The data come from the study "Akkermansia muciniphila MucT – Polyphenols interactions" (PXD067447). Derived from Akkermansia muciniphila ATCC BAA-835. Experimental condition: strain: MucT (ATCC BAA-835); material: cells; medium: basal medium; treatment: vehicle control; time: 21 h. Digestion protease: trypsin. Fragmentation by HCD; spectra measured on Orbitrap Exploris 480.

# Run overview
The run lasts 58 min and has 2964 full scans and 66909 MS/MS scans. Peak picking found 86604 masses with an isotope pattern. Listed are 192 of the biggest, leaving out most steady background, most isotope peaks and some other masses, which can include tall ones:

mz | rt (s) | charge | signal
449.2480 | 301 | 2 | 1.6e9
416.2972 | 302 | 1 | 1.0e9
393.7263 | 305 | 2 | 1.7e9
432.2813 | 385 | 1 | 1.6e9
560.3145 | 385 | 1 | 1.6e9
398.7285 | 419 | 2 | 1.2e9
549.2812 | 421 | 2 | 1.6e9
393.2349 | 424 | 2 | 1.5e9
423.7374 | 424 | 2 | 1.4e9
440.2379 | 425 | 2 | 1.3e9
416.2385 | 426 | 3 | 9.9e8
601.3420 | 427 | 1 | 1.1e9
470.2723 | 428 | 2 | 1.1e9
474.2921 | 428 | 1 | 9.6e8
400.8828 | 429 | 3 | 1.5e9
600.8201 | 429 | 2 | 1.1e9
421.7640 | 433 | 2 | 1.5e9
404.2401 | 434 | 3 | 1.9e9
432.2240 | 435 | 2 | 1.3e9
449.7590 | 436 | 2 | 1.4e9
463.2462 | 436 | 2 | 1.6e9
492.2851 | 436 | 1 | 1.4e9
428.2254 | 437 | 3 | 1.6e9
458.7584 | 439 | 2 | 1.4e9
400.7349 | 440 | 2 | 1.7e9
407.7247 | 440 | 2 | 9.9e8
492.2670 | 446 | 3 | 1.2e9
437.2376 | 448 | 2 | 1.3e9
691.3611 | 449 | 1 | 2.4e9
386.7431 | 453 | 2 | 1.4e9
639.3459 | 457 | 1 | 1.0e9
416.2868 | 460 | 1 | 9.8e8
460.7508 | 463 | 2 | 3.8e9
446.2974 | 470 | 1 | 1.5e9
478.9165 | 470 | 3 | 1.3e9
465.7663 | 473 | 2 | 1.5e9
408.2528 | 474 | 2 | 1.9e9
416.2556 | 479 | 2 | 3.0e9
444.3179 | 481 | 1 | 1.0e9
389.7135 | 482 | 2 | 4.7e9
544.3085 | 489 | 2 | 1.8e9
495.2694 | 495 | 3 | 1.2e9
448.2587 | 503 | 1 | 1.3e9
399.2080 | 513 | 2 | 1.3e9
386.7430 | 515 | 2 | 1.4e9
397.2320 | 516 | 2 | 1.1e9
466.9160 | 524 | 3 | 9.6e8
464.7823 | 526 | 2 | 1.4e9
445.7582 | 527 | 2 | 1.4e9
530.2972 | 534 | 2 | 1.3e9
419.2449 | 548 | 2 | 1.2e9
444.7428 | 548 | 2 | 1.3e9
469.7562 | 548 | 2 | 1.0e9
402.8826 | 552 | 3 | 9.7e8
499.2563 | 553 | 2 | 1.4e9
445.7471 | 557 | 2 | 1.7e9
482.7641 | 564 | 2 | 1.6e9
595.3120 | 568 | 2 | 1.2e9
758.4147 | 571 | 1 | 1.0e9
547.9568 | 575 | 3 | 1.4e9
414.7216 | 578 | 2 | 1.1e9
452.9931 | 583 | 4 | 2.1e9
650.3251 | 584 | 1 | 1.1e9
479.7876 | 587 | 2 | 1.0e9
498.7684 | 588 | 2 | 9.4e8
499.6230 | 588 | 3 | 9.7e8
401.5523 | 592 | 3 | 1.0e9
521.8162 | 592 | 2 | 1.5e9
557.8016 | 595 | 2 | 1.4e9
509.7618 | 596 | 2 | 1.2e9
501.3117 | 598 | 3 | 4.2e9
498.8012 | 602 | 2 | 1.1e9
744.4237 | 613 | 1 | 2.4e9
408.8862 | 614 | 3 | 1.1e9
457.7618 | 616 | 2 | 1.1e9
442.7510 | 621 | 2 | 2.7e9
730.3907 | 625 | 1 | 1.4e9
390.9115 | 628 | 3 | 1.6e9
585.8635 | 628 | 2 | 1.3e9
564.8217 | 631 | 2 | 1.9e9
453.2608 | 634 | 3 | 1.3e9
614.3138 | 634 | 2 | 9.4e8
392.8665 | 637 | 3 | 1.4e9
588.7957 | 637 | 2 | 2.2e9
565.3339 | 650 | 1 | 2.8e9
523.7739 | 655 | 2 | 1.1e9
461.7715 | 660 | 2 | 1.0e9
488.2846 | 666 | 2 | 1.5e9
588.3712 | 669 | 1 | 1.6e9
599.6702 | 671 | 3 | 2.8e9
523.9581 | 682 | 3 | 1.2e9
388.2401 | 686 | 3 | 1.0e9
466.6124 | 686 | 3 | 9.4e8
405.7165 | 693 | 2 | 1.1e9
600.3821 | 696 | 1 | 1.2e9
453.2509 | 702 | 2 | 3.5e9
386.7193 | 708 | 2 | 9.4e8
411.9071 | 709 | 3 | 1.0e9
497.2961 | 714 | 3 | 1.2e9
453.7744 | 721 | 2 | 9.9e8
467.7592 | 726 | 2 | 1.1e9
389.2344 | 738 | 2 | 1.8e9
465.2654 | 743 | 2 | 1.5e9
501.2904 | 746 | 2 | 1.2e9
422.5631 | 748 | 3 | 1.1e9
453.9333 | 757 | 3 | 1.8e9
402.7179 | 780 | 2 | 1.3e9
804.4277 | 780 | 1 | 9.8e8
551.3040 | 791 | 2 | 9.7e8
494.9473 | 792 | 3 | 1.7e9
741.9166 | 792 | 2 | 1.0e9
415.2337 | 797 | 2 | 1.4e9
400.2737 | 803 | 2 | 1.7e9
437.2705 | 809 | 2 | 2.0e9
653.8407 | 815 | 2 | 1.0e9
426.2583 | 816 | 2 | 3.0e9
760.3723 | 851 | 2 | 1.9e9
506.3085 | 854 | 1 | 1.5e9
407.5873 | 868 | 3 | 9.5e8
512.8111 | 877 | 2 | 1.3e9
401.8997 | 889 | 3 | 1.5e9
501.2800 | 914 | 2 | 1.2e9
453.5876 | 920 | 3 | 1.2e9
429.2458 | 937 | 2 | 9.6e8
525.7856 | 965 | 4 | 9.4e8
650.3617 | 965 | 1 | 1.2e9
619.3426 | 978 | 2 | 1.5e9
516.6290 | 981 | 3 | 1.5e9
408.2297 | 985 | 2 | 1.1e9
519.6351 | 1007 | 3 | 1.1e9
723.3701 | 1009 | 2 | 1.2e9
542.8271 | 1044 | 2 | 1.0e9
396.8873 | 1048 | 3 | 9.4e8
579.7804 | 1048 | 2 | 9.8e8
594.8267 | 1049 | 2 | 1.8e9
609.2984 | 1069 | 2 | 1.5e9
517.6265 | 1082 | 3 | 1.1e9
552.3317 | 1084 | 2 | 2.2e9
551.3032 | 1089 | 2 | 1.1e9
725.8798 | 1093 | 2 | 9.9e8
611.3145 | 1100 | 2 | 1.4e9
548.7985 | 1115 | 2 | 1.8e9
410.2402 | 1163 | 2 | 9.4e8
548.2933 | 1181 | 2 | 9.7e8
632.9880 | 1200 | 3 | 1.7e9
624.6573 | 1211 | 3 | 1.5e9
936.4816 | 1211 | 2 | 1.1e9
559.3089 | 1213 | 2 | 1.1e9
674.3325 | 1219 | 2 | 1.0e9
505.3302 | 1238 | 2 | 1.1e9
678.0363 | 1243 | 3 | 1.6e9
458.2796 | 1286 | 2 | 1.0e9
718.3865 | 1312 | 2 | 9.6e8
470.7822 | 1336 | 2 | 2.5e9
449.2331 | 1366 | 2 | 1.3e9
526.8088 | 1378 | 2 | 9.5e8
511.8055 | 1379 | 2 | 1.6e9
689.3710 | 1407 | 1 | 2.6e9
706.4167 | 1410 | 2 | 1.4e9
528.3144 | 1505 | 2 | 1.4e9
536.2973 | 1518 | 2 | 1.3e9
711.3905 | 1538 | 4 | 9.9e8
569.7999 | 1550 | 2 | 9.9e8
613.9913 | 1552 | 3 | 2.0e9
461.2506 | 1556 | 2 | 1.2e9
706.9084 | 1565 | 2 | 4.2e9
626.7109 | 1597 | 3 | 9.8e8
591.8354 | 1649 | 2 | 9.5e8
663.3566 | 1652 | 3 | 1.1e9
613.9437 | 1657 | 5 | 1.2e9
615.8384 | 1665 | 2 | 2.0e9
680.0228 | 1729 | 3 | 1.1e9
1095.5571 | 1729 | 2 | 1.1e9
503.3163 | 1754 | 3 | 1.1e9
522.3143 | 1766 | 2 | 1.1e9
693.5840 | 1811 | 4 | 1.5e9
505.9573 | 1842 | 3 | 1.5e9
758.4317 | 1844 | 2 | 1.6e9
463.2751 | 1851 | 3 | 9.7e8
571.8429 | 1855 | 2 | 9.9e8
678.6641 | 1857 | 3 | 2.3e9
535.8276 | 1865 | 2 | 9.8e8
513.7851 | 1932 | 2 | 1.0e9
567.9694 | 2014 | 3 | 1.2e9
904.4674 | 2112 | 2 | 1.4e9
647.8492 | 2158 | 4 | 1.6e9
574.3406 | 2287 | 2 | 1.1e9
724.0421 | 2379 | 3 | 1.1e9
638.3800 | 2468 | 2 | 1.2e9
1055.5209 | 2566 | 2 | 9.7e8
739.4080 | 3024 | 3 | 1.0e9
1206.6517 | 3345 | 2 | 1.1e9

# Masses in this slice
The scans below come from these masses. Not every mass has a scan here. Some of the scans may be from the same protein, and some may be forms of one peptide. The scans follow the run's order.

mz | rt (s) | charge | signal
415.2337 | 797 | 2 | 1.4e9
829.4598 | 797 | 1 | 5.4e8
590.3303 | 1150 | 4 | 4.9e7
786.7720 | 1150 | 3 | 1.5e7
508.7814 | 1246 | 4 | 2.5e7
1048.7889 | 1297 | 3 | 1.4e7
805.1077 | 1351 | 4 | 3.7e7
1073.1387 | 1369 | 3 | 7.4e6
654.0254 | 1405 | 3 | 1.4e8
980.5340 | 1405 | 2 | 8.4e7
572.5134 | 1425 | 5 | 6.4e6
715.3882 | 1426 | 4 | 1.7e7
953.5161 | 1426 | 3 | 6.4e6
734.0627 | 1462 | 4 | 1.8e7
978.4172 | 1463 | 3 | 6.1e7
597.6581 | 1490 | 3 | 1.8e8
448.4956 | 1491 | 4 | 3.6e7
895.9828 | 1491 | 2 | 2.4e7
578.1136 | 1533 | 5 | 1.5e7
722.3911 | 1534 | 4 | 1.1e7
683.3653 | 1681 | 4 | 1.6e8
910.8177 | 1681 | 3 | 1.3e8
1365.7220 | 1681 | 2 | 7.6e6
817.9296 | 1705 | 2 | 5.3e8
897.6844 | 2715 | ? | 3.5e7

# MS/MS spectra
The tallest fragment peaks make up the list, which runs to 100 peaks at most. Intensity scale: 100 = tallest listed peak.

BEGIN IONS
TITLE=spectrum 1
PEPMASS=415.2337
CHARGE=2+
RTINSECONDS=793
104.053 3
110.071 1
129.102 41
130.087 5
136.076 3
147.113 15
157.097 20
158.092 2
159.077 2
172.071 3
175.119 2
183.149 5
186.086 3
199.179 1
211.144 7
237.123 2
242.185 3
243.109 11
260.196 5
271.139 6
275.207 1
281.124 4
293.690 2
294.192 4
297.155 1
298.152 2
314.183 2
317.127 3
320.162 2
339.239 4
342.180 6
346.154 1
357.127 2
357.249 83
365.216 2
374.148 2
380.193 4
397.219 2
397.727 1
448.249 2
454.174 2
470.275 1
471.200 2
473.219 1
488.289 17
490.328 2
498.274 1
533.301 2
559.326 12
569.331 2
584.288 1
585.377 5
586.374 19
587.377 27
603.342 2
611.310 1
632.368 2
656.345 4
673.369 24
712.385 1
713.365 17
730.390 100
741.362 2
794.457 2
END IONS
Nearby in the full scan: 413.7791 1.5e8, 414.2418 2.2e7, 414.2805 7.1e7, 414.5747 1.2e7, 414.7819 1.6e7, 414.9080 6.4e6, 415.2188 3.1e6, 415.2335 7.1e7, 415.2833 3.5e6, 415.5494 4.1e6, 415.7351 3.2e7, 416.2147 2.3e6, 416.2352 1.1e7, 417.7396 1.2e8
Peptide matches: {"VGNAMPLK": "99%"}
Peak identities: 104.053 is imm M, 129.102 is a2, 130.087 is y1-17, 147.113 is y1, 157.097 is b2, 158.092 is internal-NA-28, 172.071 is internal-GN, 183.149 is internal-PL-28, 186.086 is internal-NA, 211.144 is internal-PL, 242.185 is y2-18, 243.109 is internal-GNA, 260.196 is y2, 271.139 is b3, 314.183 is a4, 317.127 is internal-NAM, 339.239 is y3-18, 342.180 is b4, 357.249 is y3, 374.148 is internal-GNAM, 470.275 is y4-18, 473.219 is b5, 488.289 is y4, 559.326 is y5, 656.345 is y6-17, 673.369 is y6, 713.365 is y7-17, 730.390 is y7

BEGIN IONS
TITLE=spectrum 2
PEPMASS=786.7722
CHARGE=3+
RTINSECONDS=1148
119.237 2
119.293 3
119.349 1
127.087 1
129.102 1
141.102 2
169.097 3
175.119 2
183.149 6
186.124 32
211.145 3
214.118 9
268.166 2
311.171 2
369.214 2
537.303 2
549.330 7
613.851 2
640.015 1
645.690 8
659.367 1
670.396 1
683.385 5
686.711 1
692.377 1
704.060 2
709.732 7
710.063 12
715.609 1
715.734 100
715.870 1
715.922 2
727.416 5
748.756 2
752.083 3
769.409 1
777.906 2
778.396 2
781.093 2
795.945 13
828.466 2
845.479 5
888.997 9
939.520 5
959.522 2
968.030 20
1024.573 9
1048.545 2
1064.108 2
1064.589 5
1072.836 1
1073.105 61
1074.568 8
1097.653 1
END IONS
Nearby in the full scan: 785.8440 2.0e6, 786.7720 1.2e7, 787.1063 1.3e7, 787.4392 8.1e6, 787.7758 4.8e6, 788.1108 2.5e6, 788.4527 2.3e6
Peptide matches: {"NVPLGTSVHNIEIRPGSGGKVAR": "99%"}
Peak identities: 175.119 is y1, 183.149 is internal-PL-28, 186.124 is a2, 211.145 is internal-PL, 214.118 is b2, 268.166 is internal-PLG, 311.171 is b3, 369.214 is internal-PLGT, 549.330 is y11^2, 613.851 is y12^2, 670.396 is y13^2, 683.385 is y20^3, 715.734 is y21^3, 727.416 is y14^2, 748.756 is y22^3, 781.093 is parent-17^3, 795.945 is y15^2, 828.466 is y9, 845.479 is y16^2, 888.997 is y17^2, 939.520 is y18^2, 959.522 is y19-17^2, 968.030 is y19^2, 1024.573 is y20^2, 1064.589 is y21-17^2, 1073.105 is y21^2, 1097.653 is y11

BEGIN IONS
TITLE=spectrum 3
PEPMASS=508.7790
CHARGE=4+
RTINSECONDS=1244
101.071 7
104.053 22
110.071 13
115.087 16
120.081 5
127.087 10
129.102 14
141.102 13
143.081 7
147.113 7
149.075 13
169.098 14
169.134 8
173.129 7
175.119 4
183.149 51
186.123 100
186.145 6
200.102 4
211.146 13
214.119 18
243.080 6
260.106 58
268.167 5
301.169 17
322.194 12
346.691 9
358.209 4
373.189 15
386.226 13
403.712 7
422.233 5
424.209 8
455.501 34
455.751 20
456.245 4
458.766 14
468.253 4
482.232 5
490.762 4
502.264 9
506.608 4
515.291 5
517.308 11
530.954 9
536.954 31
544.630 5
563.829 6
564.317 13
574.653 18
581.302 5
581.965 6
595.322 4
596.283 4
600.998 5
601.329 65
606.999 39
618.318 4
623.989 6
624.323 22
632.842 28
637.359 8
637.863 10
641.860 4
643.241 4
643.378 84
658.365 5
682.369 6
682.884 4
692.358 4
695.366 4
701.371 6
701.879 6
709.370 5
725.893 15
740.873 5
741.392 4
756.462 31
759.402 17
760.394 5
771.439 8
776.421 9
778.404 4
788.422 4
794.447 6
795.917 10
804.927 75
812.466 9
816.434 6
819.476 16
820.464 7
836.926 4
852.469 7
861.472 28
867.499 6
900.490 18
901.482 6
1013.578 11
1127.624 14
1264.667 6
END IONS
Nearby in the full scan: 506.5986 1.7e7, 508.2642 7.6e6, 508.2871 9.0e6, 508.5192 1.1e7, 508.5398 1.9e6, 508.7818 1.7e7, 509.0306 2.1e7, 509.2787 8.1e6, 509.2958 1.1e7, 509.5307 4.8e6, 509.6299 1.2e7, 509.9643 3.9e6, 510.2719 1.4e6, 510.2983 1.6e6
Relative to scan 2, the neutral mass is about 326.21 Da lighter. Recurring here: scan 2's b2. Moved by the same mass, divided by the ion's charge: that scan's y9 to 502.264 (y6 here), y11 to 771.439 (y8 here), y11^2 to 386.226 (y8^2 here), y14^2 to 564.317 (y11^2 here), y15^2 to 632.842 (y12^2 here).
Peptide matches: {"NVPLGTSVHNIEIRPGSGGK": "99%"}
Peak identities: 110.071 is imm H, 129.102 is y1-18, 147.113 is y1, 186.123 is a2, 214.119 is b2, 268.167 is internal-PLG, 386.226 is y8^2, 422.233 is y12^3, 455.501 is y18^4, 455.751 is y18^4 iso1, 456.245 is internal-PLGTS, 502.264 is y6, 536.954 is y16^3, 564.317 is y11^2, 574.653 is y17^3, 606.999 is y18^3, 624.323 is y12-17^2, 632.842 is y12^2, 658.365 is y7, 682.369 is y13^2, 725.893 is y14^2, 771.439 is y8, 776.421 is y15^2, 795.917 is y16-18^2, 804.927 is y16^2, 852.469 is y17-18^2, 861.472 is y17^2, 900.490 is y9, 901.482 is y18-17^2, 1013.578 is y10, 1127.624 is y11, 1264.667 is y12

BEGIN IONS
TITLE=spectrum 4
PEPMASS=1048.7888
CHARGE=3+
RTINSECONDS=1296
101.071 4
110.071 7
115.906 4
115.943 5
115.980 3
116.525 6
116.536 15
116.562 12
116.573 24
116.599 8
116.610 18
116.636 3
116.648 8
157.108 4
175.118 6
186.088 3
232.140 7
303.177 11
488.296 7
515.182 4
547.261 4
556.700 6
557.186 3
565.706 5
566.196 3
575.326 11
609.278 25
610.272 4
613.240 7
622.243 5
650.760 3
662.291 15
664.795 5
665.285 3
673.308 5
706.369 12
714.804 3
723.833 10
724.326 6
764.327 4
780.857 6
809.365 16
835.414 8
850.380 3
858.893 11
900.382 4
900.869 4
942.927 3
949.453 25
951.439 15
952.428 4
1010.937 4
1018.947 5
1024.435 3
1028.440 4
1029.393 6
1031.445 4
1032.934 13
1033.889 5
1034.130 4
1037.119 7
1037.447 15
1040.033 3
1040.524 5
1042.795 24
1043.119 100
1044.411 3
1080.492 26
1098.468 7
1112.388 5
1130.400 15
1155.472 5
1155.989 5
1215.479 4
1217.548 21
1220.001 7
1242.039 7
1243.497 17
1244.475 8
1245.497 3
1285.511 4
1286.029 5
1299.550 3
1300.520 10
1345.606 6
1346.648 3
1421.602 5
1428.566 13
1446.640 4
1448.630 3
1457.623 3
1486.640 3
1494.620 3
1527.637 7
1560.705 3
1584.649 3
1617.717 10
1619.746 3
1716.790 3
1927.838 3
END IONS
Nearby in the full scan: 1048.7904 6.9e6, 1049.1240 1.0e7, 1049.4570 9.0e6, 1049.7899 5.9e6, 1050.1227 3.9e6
Peptide matches: {"RFNEDCYCTIGQVGNT(-h2o)QH(ox)MNEMSGKAGR": "40%", "none of these": "60%"}
Peak identities: 101.071 is imm Q, 110.071 is imm H, 116.573 is y2^2, 157.108 is y1-18, 175.118 is y1, 186.088 is internal-GQ, 232.140 is y2, 303.177 is y3, 488.296 is y5, 547.261 is b4, 575.326 is y6, 662.291 is b5, 706.369 is y7, 835.414 is y8, 949.453 is y9, 1024.435 is b18-17^2, 1032.934 is b18^2, 1042.795 is parent-18^3, 1043.119 is parent-17^3, 1080.492 is y10, 1098.468 is b19^2, 1155.472 is b20^2, 1220.001 is b21^2, 1242.039 is y23^2, 1245.497 is b10, 1285.511 is b22^2, 1299.550 is y24^2, 1421.602 is b25^2, 1494.620 is y27^2

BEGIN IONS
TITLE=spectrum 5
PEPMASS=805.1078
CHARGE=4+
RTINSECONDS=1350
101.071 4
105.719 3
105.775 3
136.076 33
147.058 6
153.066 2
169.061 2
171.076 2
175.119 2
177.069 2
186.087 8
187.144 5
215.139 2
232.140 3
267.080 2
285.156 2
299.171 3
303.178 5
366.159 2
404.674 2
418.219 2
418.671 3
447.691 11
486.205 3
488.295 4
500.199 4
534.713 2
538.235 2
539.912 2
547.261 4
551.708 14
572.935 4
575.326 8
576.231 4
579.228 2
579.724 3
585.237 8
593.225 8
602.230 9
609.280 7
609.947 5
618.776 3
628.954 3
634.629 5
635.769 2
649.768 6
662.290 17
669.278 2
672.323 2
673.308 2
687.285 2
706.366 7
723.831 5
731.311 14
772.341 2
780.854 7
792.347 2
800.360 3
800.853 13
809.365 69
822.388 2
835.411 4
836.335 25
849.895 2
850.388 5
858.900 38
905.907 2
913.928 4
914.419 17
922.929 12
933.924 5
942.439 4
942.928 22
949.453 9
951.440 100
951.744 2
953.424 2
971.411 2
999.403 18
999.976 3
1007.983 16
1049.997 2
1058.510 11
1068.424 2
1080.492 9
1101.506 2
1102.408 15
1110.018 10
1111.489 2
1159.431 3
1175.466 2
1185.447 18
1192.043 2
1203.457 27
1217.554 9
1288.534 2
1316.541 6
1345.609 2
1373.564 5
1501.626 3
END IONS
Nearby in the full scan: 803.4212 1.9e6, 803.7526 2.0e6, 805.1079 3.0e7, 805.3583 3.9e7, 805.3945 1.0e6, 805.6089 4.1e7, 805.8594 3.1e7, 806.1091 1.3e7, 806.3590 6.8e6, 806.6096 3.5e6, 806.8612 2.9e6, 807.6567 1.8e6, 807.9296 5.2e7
Peptide matches: {"RFNEDC(pam)YCTIGQVGNTQHMNEMSGKAGR": "90%"}
Peak identities: 101.071 is imm Q, 136.076 is imm Y, 175.119 is y1, 186.087 is internal-GQ, 187.144 is internal-TI-28, 215.139 is internal-TI, 232.140 is y2, 267.080 is internal-YC, 285.156 is internal-GQV, 299.171 is internal-IGQ, 303.178 is y3, 418.219 is b3, 418.671 is b6^2, 488.295 is y5, 500.199 is b7^2, 539.912 is y15^3, 547.261 is b4, 551.708 is b8^2, 572.935 is y16^3, 575.326 is y6, 593.225 is b9-18^2, 602.230 is b9^2, 609.280 is y11^2, 634.629 is y18^3, 649.768 is b10-18^2, 662.290 is b5, 672.323 is y19^3, 673.308 is y12^2, 687.285 is b11^2, 706.366 is y7, 723.831 is y13^2, 772.341 is y14-17^2, 780.854 is y14^2, 800.360 is y15-18^2, 800.853 is b13^2, 809.365 is y15^2, 835.411 is y8, 836.335 is b6, 849.895 is y16-18^2, 850.388 is y16-17^2, 858.900 is y16^2, 913.928 is y17-18^2, 914.419 is y17-17^2, 922.929 is y17^2, 942.439 is y18-18^2, 942.928 is y18-17^2, 949.453 is y9, 951.440 is y18^2, 999.403 is b7, 1007.983 is y19^2, 1049.997 is y20-17^2, 1058.510 is y20^2, 1080.492 is y10, 1101.506 is y21-17^2, 1102.408 is b8, 1110.018 is y21^2, 1175.466 is a9, 1185.447 is b9-18, 1203.457 is b9, 1217.554 is y11, 1316.541 is b10, 1345.609 is y12, 1373.564 is b11, 1501.626 is b12

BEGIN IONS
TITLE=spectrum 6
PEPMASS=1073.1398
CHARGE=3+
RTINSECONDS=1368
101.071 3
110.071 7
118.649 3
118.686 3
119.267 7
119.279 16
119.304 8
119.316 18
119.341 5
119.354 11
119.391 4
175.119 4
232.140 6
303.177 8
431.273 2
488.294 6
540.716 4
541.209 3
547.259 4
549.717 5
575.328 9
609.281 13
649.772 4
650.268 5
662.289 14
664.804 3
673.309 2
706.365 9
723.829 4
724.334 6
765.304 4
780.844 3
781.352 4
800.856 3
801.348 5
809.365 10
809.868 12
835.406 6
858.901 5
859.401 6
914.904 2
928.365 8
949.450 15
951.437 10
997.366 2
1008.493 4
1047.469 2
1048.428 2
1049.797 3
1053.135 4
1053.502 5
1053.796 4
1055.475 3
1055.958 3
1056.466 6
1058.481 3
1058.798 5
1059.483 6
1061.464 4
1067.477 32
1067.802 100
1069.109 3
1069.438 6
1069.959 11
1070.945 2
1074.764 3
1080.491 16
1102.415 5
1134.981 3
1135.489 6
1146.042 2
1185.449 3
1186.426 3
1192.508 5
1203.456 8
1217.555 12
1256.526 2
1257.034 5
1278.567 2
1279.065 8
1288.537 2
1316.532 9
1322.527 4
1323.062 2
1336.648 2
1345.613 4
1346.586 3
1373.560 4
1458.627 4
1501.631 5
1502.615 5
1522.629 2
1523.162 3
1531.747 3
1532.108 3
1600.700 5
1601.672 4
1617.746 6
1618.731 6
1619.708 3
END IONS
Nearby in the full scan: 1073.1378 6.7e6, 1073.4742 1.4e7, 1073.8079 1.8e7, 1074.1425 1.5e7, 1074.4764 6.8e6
Same neutral mass as scan 5, in a different charge state and at about the same time. A modification may sit on another residue here, which would move the fragments between the two sites. Shared peaks include scan 5's y11^2, y12, y12^2, y13^2, y14^2, y15^2, y16^2 and y18^2.
Peptide matches: {"RFNEDCYC(pam)TIGQVGNTQHMNEMSGKAGR": "90%"}
Peak identities: 101.071 is imm Q, 110.071 is imm H, 175.119 is y1, 232.140 is y2, 303.177 is y3, 431.273 is y4, 488.294 is y5, 547.259 is b4, 575.328 is y6, 609.281 is y11^2, 649.772 is b10-18^2, 650.268 is b10-17^2, 662.289 is b5, 664.804 is y12-17^2, 673.309 is y12^2, 706.365 is y7, 723.829 is y13^2, 724.334 is y13^2 iso1, 765.304 is b6, 780.844 is y14^2, 781.352 is y14^2 iso1, 800.856 is b13^2, 809.365 is y15^2, 809.868 is y15^2 iso1, 835.406 is y8, 858.901 is y16^2, 859.401 is y16^2 iso1, 928.365 is b7, 949.450 is y9, 951.437 is y18^2, 1067.477 is parent-17^3, 1067.802 is parent-17^3 iso1, 1080.491 is y10, 1102.415 is b8, 1134.981 is b19^2, 1135.489 is b19^2 iso1, 1185.449 is b9-18, 1186.426 is b9-17, 1203.456 is b9, 1217.555 is y11, 1256.526 is b21^2, 1257.034 is b21^2 iso1, 1278.567 is y23^2, 1288.537 is a10, 1316.532 is b10, 1345.613 is y12, 1373.560 is b11, 1501.631 is b12, 1522.629 is y27-17^2, 1600.700 is b13

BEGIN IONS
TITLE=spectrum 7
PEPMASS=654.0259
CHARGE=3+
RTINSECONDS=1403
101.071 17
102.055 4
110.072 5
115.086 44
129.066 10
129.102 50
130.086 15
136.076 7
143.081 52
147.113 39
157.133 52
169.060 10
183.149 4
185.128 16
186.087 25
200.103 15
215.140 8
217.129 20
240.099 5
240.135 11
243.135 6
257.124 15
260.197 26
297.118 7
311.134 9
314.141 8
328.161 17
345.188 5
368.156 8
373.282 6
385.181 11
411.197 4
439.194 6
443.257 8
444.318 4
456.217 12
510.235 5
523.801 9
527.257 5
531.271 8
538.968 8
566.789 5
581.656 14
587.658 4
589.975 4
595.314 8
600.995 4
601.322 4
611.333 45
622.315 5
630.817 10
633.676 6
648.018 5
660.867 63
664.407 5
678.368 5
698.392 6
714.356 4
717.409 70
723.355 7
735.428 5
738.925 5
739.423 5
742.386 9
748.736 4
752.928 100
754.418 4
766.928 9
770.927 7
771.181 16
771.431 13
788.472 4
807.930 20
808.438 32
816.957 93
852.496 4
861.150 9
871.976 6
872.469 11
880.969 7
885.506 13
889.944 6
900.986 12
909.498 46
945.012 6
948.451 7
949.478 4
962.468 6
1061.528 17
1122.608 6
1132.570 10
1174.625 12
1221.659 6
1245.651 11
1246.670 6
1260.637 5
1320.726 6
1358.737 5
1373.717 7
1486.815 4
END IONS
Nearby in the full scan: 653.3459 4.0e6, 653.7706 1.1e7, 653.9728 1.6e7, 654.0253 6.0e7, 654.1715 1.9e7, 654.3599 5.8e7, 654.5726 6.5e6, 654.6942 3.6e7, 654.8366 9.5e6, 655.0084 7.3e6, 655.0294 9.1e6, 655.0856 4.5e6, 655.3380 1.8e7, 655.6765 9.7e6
Peptide matches: {"AAGQQAIVSNREAGYALIK": "99%"}
Peak identities: 101.071 is imm Q, 102.055 is imm E, 115.086 is a2, 129.066 is internal-AG, 129.102 is y1-18, 130.086 is y1-17, 136.076 is imm Y, 143.081 is b2, 147.113 is y1, 157.133 is internal-AI-28, 185.128 is internal-AI, 186.087 is internal-GQ, 200.103 is b3, 257.124 is internal-QQ, 260.197 is y2, 311.134 is b4-17, 328.161 is b4, 373.282 is y3, 385.181 is internal-AGQQ, 439.194 is b5-17, 444.318 is y4, 456.217 is b5, 510.235 is b6-17, 527.257 is b6, 587.658 is y16^3, 611.333 is y11^2, 648.018 is parent-18^3, 660.867 is y12^2, 664.407 is y6, 717.409 is y13^2, 752.928 is y14^2, 808.438 is b9-18, 816.957 is y15^2, 871.976 is y16-18^2, 872.469 is y16-17^2, 900.986 is y17-17^2, 909.498 is y17^2, 945.012 is y18^2, 1221.659 is y11, 1320.726 is y12

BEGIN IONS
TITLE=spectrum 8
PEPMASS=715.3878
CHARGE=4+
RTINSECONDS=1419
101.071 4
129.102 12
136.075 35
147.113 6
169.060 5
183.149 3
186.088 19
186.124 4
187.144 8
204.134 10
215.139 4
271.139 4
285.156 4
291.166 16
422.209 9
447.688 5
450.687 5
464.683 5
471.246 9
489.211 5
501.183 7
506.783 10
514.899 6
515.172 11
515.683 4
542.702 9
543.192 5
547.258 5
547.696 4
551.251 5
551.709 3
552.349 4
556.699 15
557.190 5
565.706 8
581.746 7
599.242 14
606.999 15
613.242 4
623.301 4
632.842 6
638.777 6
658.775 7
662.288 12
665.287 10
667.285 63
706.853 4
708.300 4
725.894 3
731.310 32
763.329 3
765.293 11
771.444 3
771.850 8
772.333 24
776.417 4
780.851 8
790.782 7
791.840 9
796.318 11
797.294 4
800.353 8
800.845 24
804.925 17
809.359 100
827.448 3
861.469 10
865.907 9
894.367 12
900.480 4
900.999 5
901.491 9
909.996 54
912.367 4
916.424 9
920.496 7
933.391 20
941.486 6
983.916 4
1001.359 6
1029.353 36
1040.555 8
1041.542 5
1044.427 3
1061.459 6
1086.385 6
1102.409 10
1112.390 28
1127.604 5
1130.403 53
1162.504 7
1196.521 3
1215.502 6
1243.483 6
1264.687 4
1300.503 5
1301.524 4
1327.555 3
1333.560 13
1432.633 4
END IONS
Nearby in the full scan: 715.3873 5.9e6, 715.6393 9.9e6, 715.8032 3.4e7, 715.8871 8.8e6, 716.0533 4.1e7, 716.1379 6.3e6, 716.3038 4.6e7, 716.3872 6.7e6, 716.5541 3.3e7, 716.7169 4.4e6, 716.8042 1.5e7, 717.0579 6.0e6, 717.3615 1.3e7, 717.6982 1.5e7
Against scan 3, the neutral mass is about 826.44 Da heavier. Shared peaks include that scan's y11, y12, y12^2, y14^2, y15^2, y16^2, y17^2 and y18^3. Moved by the same mass: scan 3's b2 to 1040.555 (b10 here).
Peptide matches: {"VGNAM(ox)PLKNVPLGTSVHNIEIRPGSGGK": "99%"}
Peak identities: 129.102 is a2, 147.113 is y1, 186.124 is y2-18, 204.134 is y2, 271.139 is b3, 471.246 is b9^2, 489.211 is b5, 606.999 is y18^3, 632.842 is y12^2, 725.894 is y14^2, 771.444 is y8, 776.417 is y15^2, 790.782 is y23^3, 804.925 is y16^2, 827.448 is b8, 861.469 is y17^2, 900.480 is y9, 900.999 is y18-18^2, 901.491 is y26^3, 909.996 is y18^2, 920.496 is y27^3, 941.486 is b9, 1040.555 is b10, 1127.604 is y11, 1264.687 is y12

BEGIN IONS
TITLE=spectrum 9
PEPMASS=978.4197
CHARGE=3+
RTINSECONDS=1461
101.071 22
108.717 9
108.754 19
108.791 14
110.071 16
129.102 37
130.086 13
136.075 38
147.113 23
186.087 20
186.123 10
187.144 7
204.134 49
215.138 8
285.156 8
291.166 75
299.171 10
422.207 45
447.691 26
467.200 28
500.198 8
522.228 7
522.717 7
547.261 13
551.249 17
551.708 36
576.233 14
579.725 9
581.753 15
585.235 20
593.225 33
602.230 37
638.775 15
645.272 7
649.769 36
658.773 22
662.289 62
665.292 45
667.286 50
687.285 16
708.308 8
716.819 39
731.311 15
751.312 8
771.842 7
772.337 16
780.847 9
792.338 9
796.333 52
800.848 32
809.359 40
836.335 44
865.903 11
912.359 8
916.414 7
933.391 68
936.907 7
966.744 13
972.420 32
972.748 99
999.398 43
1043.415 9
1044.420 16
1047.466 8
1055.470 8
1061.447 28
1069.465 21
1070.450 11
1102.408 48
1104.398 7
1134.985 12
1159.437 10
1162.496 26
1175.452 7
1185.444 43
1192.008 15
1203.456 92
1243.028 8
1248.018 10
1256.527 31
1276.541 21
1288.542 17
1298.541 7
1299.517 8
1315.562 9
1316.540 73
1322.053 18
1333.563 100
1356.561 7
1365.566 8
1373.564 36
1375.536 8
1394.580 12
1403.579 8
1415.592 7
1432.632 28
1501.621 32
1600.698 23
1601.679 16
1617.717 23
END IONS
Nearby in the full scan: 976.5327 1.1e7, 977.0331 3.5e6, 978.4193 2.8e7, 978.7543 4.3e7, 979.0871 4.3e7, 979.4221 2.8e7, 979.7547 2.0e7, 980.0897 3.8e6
Compared with scan 6, this peptide measures about 284.16 Da lighter. Shared peaks include that scan's b9, b10, b11, b12, b13, b13^2, b19^2 and b21^2. Moved by the same mass: that scan's y4 to 147.113 (y1 here), y5 to 204.134 (y2 here), y6 to 291.166 (y3 here), y7 to 422.207 (y4 here), y8 to 551.249 (y5 here).
Peptide matches: {"RFNEDC(pam)YCTIGQVGNTQHMNEMSGK": "90%"}
Peak identities: 101.071 is imm Q, 110.071 is imm H, 129.102 is y1-18, 130.086 is y1-17, 136.075 is imm Y, 147.113 is y1, 186.087 is internal-GQ, 186.123 is y2-18, 187.144 is internal-TI-28, 204.134 is y2, 215.138 is internal-TI, 285.156 is internal-GQV, 291.166 is y3, 299.171 is internal-IGQ, 422.207 is y4, 467.200 is y8^2, 500.198 is b7^2, 522.228 is y9-18^2, 522.717 is y9-17^2, 547.261 is b4, 551.249 is y5, 551.708 is b8^2, 581.753 is y10^2, 593.225 is b9-18^2, 602.230 is b9^2, 638.775 is y11^2, 649.769 is b10-18^2, 658.773 is b10^2, 662.289 is b5, 665.292 is y6, 667.286 is y12^2, 687.285 is b11^2, 708.308 is y13-17^2, 716.819 is y13^2, 751.312 is b12^2, 771.842 is y14-18^2, 772.337 is y14-17^2, 780.847 is y14^2, 792.338 is b13-17^2, 796.333 is y7, 800.848 is b13^2, 809.359 is y15^2, 836.335 is b6, 865.903 is y16^2, 933.391 is y8, 936.907 is b16^2, 972.420 is parent-18^3, 972.748 is parent-17^3, 999.398 is b7, 1044.420 is y9-17, 1061.447 is y9, 1069.465 is b18^2, 1102.408 is b8, 1134.985 is b19^2, 1162.496 is y10, 1185.444 is b9-18, 1192.008 is b20^2, 1203.456 is b9, 1248.018 is b21-17^2, 1256.527 is b21^2, 1276.541 is y11, 1288.542 is a10, 1298.541 is b10-18, 1299.517 is b10-17, 1316.540 is b10, 1322.053 is b22^2, 1333.563 is y12, 1365.566 is b23^2, 1373.564 is b11, 1415.592 is y13-17, 1432.632 is y13, 1501.621 is b12, 1600.698 is b13, 1617.717 is y15

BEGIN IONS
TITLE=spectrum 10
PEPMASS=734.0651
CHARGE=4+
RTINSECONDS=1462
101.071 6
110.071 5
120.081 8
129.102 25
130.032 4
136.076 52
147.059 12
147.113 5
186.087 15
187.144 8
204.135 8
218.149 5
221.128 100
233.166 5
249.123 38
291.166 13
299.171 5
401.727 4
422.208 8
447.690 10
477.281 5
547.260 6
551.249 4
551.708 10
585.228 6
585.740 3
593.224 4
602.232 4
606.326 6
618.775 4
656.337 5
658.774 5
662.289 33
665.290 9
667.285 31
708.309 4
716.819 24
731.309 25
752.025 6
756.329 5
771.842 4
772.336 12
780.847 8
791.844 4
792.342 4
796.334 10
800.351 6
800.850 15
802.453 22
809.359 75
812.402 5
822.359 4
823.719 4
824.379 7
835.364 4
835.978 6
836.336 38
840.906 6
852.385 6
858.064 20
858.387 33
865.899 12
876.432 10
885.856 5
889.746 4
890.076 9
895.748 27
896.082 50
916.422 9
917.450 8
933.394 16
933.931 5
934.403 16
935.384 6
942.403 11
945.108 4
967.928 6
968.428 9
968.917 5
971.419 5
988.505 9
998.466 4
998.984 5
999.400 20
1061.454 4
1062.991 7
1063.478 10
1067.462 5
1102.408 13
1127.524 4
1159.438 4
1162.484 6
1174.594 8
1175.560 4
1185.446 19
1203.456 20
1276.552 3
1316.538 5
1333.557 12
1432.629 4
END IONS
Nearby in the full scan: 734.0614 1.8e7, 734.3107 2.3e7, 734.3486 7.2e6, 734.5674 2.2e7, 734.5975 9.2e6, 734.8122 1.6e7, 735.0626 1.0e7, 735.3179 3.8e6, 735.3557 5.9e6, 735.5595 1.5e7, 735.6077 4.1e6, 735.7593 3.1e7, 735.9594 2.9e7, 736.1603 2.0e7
The same neutral mass as scan 9, in a different charge state and at about the same time. Recurring here: that scan's y11, y12, y12^2, y13, y13^2, y14^2, y15^2 and y16^2.
Peptide matches: {"RFNEDC(pam)YCTIGQVGNTQHMNEMSGK": "90%"}
Peak identities: 101.071 is imm Q, 110.071 is imm H, 120.081 is imm F, 129.102 is y1-18, 136.076 is imm Y, 147.113 is y1, 186.087 is internal-GQ, 204.135 is y2, 291.166 is y3, 299.171 is internal-IGQ, 422.208 is y4, 547.260 is b4, 551.249 is y5, 551.708 is b8^2, 593.224 is b9-18^2, 602.232 is b9^2, 658.774 is b10^2, 662.289 is b5, 665.290 is y6, 667.285 is y12^2, 708.309 is y13-17^2, 716.819 is y13^2, 771.842 is y14-18^2, 772.336 is y14-17^2, 780.847 is y14^2, 791.844 is b13-18^2, 792.342 is b13-18^2 iso1, 796.334 is y7, 800.351 is y15-18^2, 800.850 is b13^2, 809.359 is y15^2, 836.336 is b6, 865.899 is y16^2, 916.422 is y17^2, 933.394 is y8, 934.403 is y8 iso1, 967.928 is y18^2, 968.428 is y18^2 iso1, 999.400 is b7, 1061.454 is y9, 1102.408 is b8, 1185.446 is b9-18, 1203.456 is b9, 1276.552 is y11, 1316.538 is b10, 1333.557 is y12, 1432.629 is y13

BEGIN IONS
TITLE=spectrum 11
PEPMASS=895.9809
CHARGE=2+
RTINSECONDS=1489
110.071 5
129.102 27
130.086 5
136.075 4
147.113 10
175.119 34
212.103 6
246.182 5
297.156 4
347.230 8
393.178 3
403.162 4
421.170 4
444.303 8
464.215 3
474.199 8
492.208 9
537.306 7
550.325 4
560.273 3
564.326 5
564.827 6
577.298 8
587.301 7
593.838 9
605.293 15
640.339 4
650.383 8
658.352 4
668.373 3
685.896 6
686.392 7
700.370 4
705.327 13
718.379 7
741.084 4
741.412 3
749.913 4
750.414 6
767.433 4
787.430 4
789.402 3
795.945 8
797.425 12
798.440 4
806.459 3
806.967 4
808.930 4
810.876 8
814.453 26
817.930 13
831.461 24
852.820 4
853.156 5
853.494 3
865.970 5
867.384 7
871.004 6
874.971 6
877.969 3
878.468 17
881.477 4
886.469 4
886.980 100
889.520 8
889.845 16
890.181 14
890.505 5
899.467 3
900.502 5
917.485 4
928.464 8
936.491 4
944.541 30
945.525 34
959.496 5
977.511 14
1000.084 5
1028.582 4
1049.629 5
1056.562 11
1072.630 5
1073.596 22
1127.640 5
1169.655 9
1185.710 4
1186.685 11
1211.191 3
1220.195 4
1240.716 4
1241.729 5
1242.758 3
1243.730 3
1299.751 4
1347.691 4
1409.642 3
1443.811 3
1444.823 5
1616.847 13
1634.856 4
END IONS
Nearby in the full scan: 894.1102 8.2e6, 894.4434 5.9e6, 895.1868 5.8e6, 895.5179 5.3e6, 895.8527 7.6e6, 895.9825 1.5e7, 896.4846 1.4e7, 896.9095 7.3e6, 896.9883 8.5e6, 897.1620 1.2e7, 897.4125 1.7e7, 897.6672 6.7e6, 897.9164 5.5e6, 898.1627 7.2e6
Peptide matches: {"EAGYALIKMPSGEIRR": "99%"}
Peak identities: 136.075 is imm Y, 175.119 is y1, 393.178 is a4, 403.162 is b4-18, 421.170 is b4, 444.303 is y3, 464.215 is a5, 474.199 is b5-18, 492.208 is b5, 537.306 is y9^2, 577.298 is a6, 593.838 is y10^2, 605.293 is b6, 640.339 is internal-PSGEIR, 650.383 is y11^2, 685.896 is y12^2, 686.392 is y12^2 iso1, 700.370 is b7-18, 718.379 is b7, 767.433 is y13^2, 787.430 is y14-17^2, 795.945 is y14^2, 797.425 is y7-17, 808.930 is b15^2, 814.453 is y7, 831.461 is y15^2, 886.980 is parent-18^2, 928.464 is y8-17, 959.496 is b9-18, 977.511 is b9, 1056.562 is b10-18, 1073.596 is y9, 1169.655 is y10-17, 1186.685 is y10, 1299.751 is y11, 1616.847 is b15
Another precursor seems to contribute: KGESGKVTLQVISNGLKPAQTTVTVK (3+), giving 147.113 is y1, 246.182 is y2, 347.230 is y3, 944.541 is y9, 1072.630 is y10, 1127.640 is b11, 1443.811 is y14

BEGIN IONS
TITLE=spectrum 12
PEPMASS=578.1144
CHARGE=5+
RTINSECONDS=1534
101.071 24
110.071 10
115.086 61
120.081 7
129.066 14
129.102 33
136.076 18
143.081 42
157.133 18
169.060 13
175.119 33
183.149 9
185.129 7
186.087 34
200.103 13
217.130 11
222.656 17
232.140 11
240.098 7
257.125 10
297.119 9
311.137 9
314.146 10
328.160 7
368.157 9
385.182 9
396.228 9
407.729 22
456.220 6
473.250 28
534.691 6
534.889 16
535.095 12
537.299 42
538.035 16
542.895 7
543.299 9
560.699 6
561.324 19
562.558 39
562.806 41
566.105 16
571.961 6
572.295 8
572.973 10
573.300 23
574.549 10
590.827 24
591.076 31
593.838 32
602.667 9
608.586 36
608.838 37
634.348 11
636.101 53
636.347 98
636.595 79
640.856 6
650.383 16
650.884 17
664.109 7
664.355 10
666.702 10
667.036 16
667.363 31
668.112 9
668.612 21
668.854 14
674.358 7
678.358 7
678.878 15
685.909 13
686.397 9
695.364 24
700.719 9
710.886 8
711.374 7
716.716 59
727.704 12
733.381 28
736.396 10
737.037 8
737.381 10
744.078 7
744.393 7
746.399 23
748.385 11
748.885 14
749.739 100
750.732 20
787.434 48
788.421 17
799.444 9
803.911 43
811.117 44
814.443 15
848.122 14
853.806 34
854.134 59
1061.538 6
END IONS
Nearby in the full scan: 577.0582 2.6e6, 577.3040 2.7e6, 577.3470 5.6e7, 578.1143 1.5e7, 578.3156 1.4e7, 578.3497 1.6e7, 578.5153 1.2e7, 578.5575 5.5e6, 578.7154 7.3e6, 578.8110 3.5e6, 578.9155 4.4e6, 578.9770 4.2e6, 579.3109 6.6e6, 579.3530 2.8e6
Compared with scan 7, this peptide measures about 926.48 Da heavier. Recurring here: scan 7's b2, b3, b4 and b5.
Peptide matches: {"AAGQQAIVSNREAGYALIKMPSGEIRR": "99%"}
Peak identities: 101.071 is imm Q, 115.086 is a2, 136.076 is imm Y, 143.081 is b2, 175.119 is y1, 200.103 is b3, 222.656 is y3^2, 257.125 is internal-AGQ, 311.137 is b4-17, 314.146 is internal-GQQ, 328.160 is b4, 385.182 is internal-AGQQ, 396.228 is y10^3, 407.729 is y7^2, 456.220 is b5, 473.250 is y8^2, 537.299 is y9^2, 593.838 is y10^2, 650.383 is y11^2, 650.884 is y11^2 iso1, 685.909 is y12^2, 716.716 is y19^3, 749.739 is y20^3, 787.434 is y21^3, 811.117 is y22^3, 814.443 is y7, 853.806 is y23^3, 854.134 is y23^3 iso1

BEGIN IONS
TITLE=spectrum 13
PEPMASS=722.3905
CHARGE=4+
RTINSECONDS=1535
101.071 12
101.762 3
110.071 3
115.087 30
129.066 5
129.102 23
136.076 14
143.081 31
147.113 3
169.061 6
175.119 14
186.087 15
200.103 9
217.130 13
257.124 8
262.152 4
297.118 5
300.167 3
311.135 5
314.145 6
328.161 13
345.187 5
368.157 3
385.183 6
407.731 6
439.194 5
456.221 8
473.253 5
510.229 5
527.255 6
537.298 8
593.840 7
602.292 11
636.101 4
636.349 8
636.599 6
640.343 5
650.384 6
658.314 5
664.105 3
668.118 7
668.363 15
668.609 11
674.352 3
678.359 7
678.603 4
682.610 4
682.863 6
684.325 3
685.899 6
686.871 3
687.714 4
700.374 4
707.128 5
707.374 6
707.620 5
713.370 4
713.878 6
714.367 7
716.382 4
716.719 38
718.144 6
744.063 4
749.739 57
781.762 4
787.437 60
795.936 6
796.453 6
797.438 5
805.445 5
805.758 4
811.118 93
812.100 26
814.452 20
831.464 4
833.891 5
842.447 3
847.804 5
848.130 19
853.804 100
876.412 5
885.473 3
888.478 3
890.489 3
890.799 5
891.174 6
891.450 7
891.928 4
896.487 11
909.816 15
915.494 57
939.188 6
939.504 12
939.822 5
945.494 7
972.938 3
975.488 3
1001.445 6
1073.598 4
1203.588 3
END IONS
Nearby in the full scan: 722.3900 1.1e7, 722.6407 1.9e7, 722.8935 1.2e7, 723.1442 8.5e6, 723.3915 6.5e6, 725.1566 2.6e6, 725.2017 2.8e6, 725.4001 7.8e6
The same neutral mass as scan 12, at another charge and at about the same time. Recurring here: that scan's y10^2, y11^2, y12^2, y19^3, y20^3, y21^3, y22^3 and y23^3.
Peptide matches: {"AAGQQAIVSNREAGYALIKMPSGEIRR": "99%"}
Peak identities: 101.071 is imm Q, 115.087 is a2, 129.066 is internal-AG, 136.076 is imm Y, 143.081 is b2, 175.119 is y1, 186.087 is internal-GQ, 200.103 is b3, 257.124 is internal-QQ, 300.167 is a4, 311.135 is b4-17, 314.145 is internal-GQQ, 328.161 is b4, 385.183 is internal-AGQQ, 407.731 is y7^2, 439.194 is b5-17, 456.221 is b5, 473.253 is y8^2, 510.229 is b6-17, 527.255 is b6, 537.298 is y9^2, 593.840 is y10^2, 640.343 is b7, 650.384 is y11^2, 685.899 is y12^2, 686.871 is y25^4, 687.714 is y18^3, 700.374 is y6-17, 716.719 is y19^3, 718.144 is parent-17^4, 749.739 is y20^3, 787.437 is y21^3, 795.936 is y14^2, 796.453 is y7-18, 797.438 is y7-17, 811.118 is y22^3, 814.452 is y7, 831.464 is y15^2, 853.804 is y23^3, 896.487 is y24^3, 915.494 is y25^3, 939.188 is y26^3, 945.494 is y8, 1073.598 is y9

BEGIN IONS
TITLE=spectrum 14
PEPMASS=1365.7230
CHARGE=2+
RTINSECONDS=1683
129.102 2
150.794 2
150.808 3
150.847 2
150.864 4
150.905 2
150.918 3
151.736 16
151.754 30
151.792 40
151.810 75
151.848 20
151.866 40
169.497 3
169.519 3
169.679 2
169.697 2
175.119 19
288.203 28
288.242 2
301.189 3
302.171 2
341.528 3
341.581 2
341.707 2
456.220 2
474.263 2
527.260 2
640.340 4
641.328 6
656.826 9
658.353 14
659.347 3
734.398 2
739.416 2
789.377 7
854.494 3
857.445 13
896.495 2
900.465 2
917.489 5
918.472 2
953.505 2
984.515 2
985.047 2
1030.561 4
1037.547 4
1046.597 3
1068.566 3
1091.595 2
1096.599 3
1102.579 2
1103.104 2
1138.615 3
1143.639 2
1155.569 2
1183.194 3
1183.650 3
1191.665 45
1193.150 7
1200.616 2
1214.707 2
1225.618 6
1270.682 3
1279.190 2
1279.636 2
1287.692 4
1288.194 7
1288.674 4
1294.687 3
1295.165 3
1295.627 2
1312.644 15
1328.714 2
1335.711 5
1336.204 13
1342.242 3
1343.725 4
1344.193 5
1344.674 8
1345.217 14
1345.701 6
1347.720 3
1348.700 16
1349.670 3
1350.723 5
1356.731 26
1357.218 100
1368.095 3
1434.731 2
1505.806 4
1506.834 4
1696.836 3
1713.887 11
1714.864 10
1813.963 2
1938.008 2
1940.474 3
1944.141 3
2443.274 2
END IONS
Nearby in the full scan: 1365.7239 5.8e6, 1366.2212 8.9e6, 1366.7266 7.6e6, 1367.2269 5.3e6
Relative to scan 13, the neutral mass is about 156.10 Da lighter. The peaks in common include scan 13's b5, b6, b7 and y1. Shifted by that mass: scan 13's y7 to 658.353 (y6 here), y8 to 789.377 (y7 here), y9 to 917.489 (y8 here).
Peptide matches: {"AAGQQAIVSNREAGYALIKMPSGEIR": "99%"}
Peak identities: 175.119 is y1, 288.203 is y2, 456.220 is b5, 474.263 is y4, 527.260 is b6, 640.340 is b7, 641.328 is y6-17, 658.353 is y6, 739.416 is b8, 789.377 is y7, 900.465 is y8-17, 917.489 is y8, 1030.561 is y9, 1037.547 is y19-17^2, 1096.599 is b11, 1102.579 is y20^2, 1143.639 is y10, 1193.150 is y22-18^2, 1214.707 is y11, 1225.618 is b12, 1279.636 is b13-17, 1294.687 is y24^2, 1356.731 is parent-18^2, 1357.218 is parent-17^2, 1505.806 is y14, 1813.963 is b18, 2443.274 is b24

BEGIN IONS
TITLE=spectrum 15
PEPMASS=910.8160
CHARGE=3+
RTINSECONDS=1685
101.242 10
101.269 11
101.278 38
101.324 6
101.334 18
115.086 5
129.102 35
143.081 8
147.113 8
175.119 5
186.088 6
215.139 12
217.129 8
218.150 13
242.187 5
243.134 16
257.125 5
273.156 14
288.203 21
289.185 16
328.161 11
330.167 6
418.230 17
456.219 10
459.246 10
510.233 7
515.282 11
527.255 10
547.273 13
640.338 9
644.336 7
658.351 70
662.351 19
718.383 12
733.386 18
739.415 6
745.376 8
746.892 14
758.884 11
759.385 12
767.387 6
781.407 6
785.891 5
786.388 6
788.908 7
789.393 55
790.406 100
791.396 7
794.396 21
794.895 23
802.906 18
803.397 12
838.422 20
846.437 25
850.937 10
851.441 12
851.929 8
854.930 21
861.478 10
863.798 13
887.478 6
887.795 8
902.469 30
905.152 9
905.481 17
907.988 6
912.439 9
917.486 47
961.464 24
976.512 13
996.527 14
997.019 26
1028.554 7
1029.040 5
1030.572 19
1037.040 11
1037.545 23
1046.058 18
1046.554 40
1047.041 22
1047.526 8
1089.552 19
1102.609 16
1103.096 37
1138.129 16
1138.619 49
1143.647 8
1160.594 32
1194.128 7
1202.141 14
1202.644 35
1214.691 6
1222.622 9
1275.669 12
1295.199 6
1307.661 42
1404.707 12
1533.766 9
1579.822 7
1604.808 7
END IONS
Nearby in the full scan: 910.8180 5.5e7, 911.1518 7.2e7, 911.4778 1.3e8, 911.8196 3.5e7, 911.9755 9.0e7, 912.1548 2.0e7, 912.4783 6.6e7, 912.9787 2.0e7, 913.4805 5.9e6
The same neutral mass as scan 14, in a different charge state and at about the same time. Recurring here: scan 14's y1, y2, y6, y7, y8, y9, y10 and y11.
Peptide matches: {"AAGQQAIVSNREAGYALIKMPSGEIR": "99%"}
Peak identities: 115.086 is a2, 143.081 is b2, 175.119 is y1, 257.125 is internal-AGQ, 288.203 is y2, 328.161 is b4, 456.219 is b5, 459.246 is y8^2, 510.233 is b6-17, 527.255 is b6, 640.338 is b7, 658.351 is y6, 739.415 is b8, 758.884 is b15^2, 759.385 is b15^2 iso1, 785.891 is b16-17^2, 786.388 is b16-17^2 iso1, 789.393 is y7, 794.396 is b16^2, 794.895 is b16^2 iso1, 850.937 is b17^2, 851.441 is b17^2 iso1, 887.478 is y16-17^2, 905.152 is parent-17^3, 905.481 is parent-17^3 iso1, 917.486 is y8, 996.527 is y18^2, 1030.572 is y9, 1037.040 is b20^2, 1037.545 is y19-17^2, 1046.058 is y19^2, 1046.554 is y19^2 iso1, 1102.609 is y20^2, 1143.647 is y10, 1202.141 is y22^2, 1202.644 is y22^2 iso1, 1214.691 is y11

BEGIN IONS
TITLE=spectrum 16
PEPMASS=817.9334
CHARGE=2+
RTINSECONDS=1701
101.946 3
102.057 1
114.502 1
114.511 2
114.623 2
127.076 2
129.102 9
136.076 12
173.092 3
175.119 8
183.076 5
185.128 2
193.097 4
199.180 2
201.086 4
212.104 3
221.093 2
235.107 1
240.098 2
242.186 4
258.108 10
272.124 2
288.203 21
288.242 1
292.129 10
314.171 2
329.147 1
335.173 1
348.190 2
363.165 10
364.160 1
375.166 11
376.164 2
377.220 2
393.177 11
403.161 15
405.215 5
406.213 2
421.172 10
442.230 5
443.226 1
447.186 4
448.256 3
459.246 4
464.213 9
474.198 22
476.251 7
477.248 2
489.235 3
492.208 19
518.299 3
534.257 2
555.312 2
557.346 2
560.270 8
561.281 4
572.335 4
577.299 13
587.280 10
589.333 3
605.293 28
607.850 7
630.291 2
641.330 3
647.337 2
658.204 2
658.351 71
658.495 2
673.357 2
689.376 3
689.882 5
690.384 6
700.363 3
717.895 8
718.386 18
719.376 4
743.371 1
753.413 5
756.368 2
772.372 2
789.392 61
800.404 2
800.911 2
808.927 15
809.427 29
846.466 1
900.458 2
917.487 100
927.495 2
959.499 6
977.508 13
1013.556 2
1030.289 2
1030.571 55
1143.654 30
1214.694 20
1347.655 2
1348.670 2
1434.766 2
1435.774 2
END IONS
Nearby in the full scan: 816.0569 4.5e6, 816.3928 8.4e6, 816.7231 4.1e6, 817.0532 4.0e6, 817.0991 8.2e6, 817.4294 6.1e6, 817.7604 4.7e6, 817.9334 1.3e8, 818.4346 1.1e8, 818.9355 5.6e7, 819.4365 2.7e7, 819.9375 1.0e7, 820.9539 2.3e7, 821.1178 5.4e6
Relative to scan 11, this peptide measures about 156.10 Da lighter. The peaks in common include that scan's b4, b5, b6, b9 and y1. Moved by the same mass: scan 11's y3 to 288.203 (y2 here), y7 to 658.351 (y6 here), y9 to 917.487 (y8 here), y10 to 1030.571 (y9 here), y11 to 1143.654 (y10 here).
Peptide matches: {"EAGYALIKMPSGEIR": "99%"}
Peak identities: 102.057 is a1, 136.076 is imm Y, 173.092 is a2, 175.119 is y1, 183.076 is b2-18, 185.128 is internal-AL, 193.097 is internal-GY-28, 201.086 is b2, 221.093 is internal-GY, 235.107 is internal-YA, 240.098 is b3-18, 242.186 is internal-IK, 258.108 is b3, 288.203 is y2, 292.129 is internal-AGY, 348.190 is internal-YAL, 363.165 is internal-AGYA, 393.177 is a4, 403.161 is b4-18, 405.215 is internal-GYAL, 421.172 is b4, 459.246 is y8^2, 464.213 is a5, 474.198 is b5-18, 492.208 is b5, 572.335 is y10^2, 577.299 is a6, 587.280 is b6-18, 605.293 is b6, 607.850 is y11^2, 641.330 is y6-17, 658.351 is y6, 689.376 is y12^2, 700.363 is b7-18, 717.895 is y13^2, 753.413 is y14^2, 772.372 is y7-17, 789.392 is y7, 808.927 is parent-18^2, 846.466 is b8, 900.458 is y8-17, 917.487 is y8, 959.499 is b9-18, 977.508 is b9, 1030.571 is y9, 1143.654 is y10, 1214.694 is y11, 1347.655 is b13, 1434.766 is y13, 1435.774 is y13 iso1

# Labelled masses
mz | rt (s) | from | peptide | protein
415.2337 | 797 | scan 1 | VGNAMPLK | rplB
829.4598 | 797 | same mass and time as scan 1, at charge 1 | VGNAMPLK | rplB
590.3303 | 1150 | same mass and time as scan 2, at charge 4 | NVPLGTSVHNIEIRPGSGGKVAR | rplB
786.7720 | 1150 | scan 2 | NVPLGTSVHNIEIRPGSGGKVAR | rplB
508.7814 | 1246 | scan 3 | NVPLGTSVHNIEIRPGSGGK | rplB
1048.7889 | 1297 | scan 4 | RFNEDCYCTIGQVGNT(-h2o)QH(ox)MNEMSGKAGR (only a guess) | rplB, if the peptide is right
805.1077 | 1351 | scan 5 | RFNEDC(pam)YCTIGQVGNTQHMNEMSGKAGR | rplB
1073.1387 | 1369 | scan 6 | RFNEDCYC(pam)TIGQVGNTQHMNEMSGKAGR | rplB
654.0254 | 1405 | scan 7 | AAGQQAIVSNREAGYALIK | rplB
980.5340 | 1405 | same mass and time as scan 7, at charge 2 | AAGQQAIVSNREAGYALIK | rplB
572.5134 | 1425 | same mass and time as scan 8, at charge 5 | VGNAM(ox)PLKNVPLGTSVHNIEIRPGSGGK | rplB
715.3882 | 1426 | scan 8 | VGNAM(ox)PLKNVPLGTSVHNIEIRPGSGGK | rplB
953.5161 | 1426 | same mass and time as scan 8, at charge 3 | VGNAM(ox)PLKNVPLGTSVHNIEIRPGSGGK | rplB
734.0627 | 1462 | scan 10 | RFNEDC(pam)YCTIGQVGNTQHMNEMSGK | rplB
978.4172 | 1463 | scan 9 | RFNEDC(pam)YCTIGQVGNTQHMNEMSGK | rplB
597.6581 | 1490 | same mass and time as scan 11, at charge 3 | EAGYALIKMPSGEIRR | rplB
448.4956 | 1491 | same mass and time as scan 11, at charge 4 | EAGYALIKMPSGEIRR | rplB
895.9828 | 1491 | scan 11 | EAGYALIKMPSGEIRR | rplB
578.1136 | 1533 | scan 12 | AAGQQAIVSNREAGYALIKMPSGEIRR | rplB
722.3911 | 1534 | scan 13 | AAGQQAIVSNREAGYALIKMPSGEIRR | rplB
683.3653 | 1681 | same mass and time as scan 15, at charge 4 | AAGQQAIVSNREAGYALIKMPSGEIR | rplB
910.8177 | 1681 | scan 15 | AAGQQAIVSNREAGYALIKMPSGEIR | rplB
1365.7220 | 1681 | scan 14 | AAGQQAIVSNREAGYALIKMPSGEIR | rplB
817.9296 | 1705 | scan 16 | EAGYALIKMPSGEIR | rplB
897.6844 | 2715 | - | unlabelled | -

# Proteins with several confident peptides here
- Scans 1, 2, 3, 5, 6, 7, 8, 9, 10, 11, 12, 13, 14, 15 and 16: 11 peptides of Large ribosomal subunit protein uL2 (rplB, B2UMT7). These scans cover residues 126-210 of its 278 residues. Scan 4 may belong here too.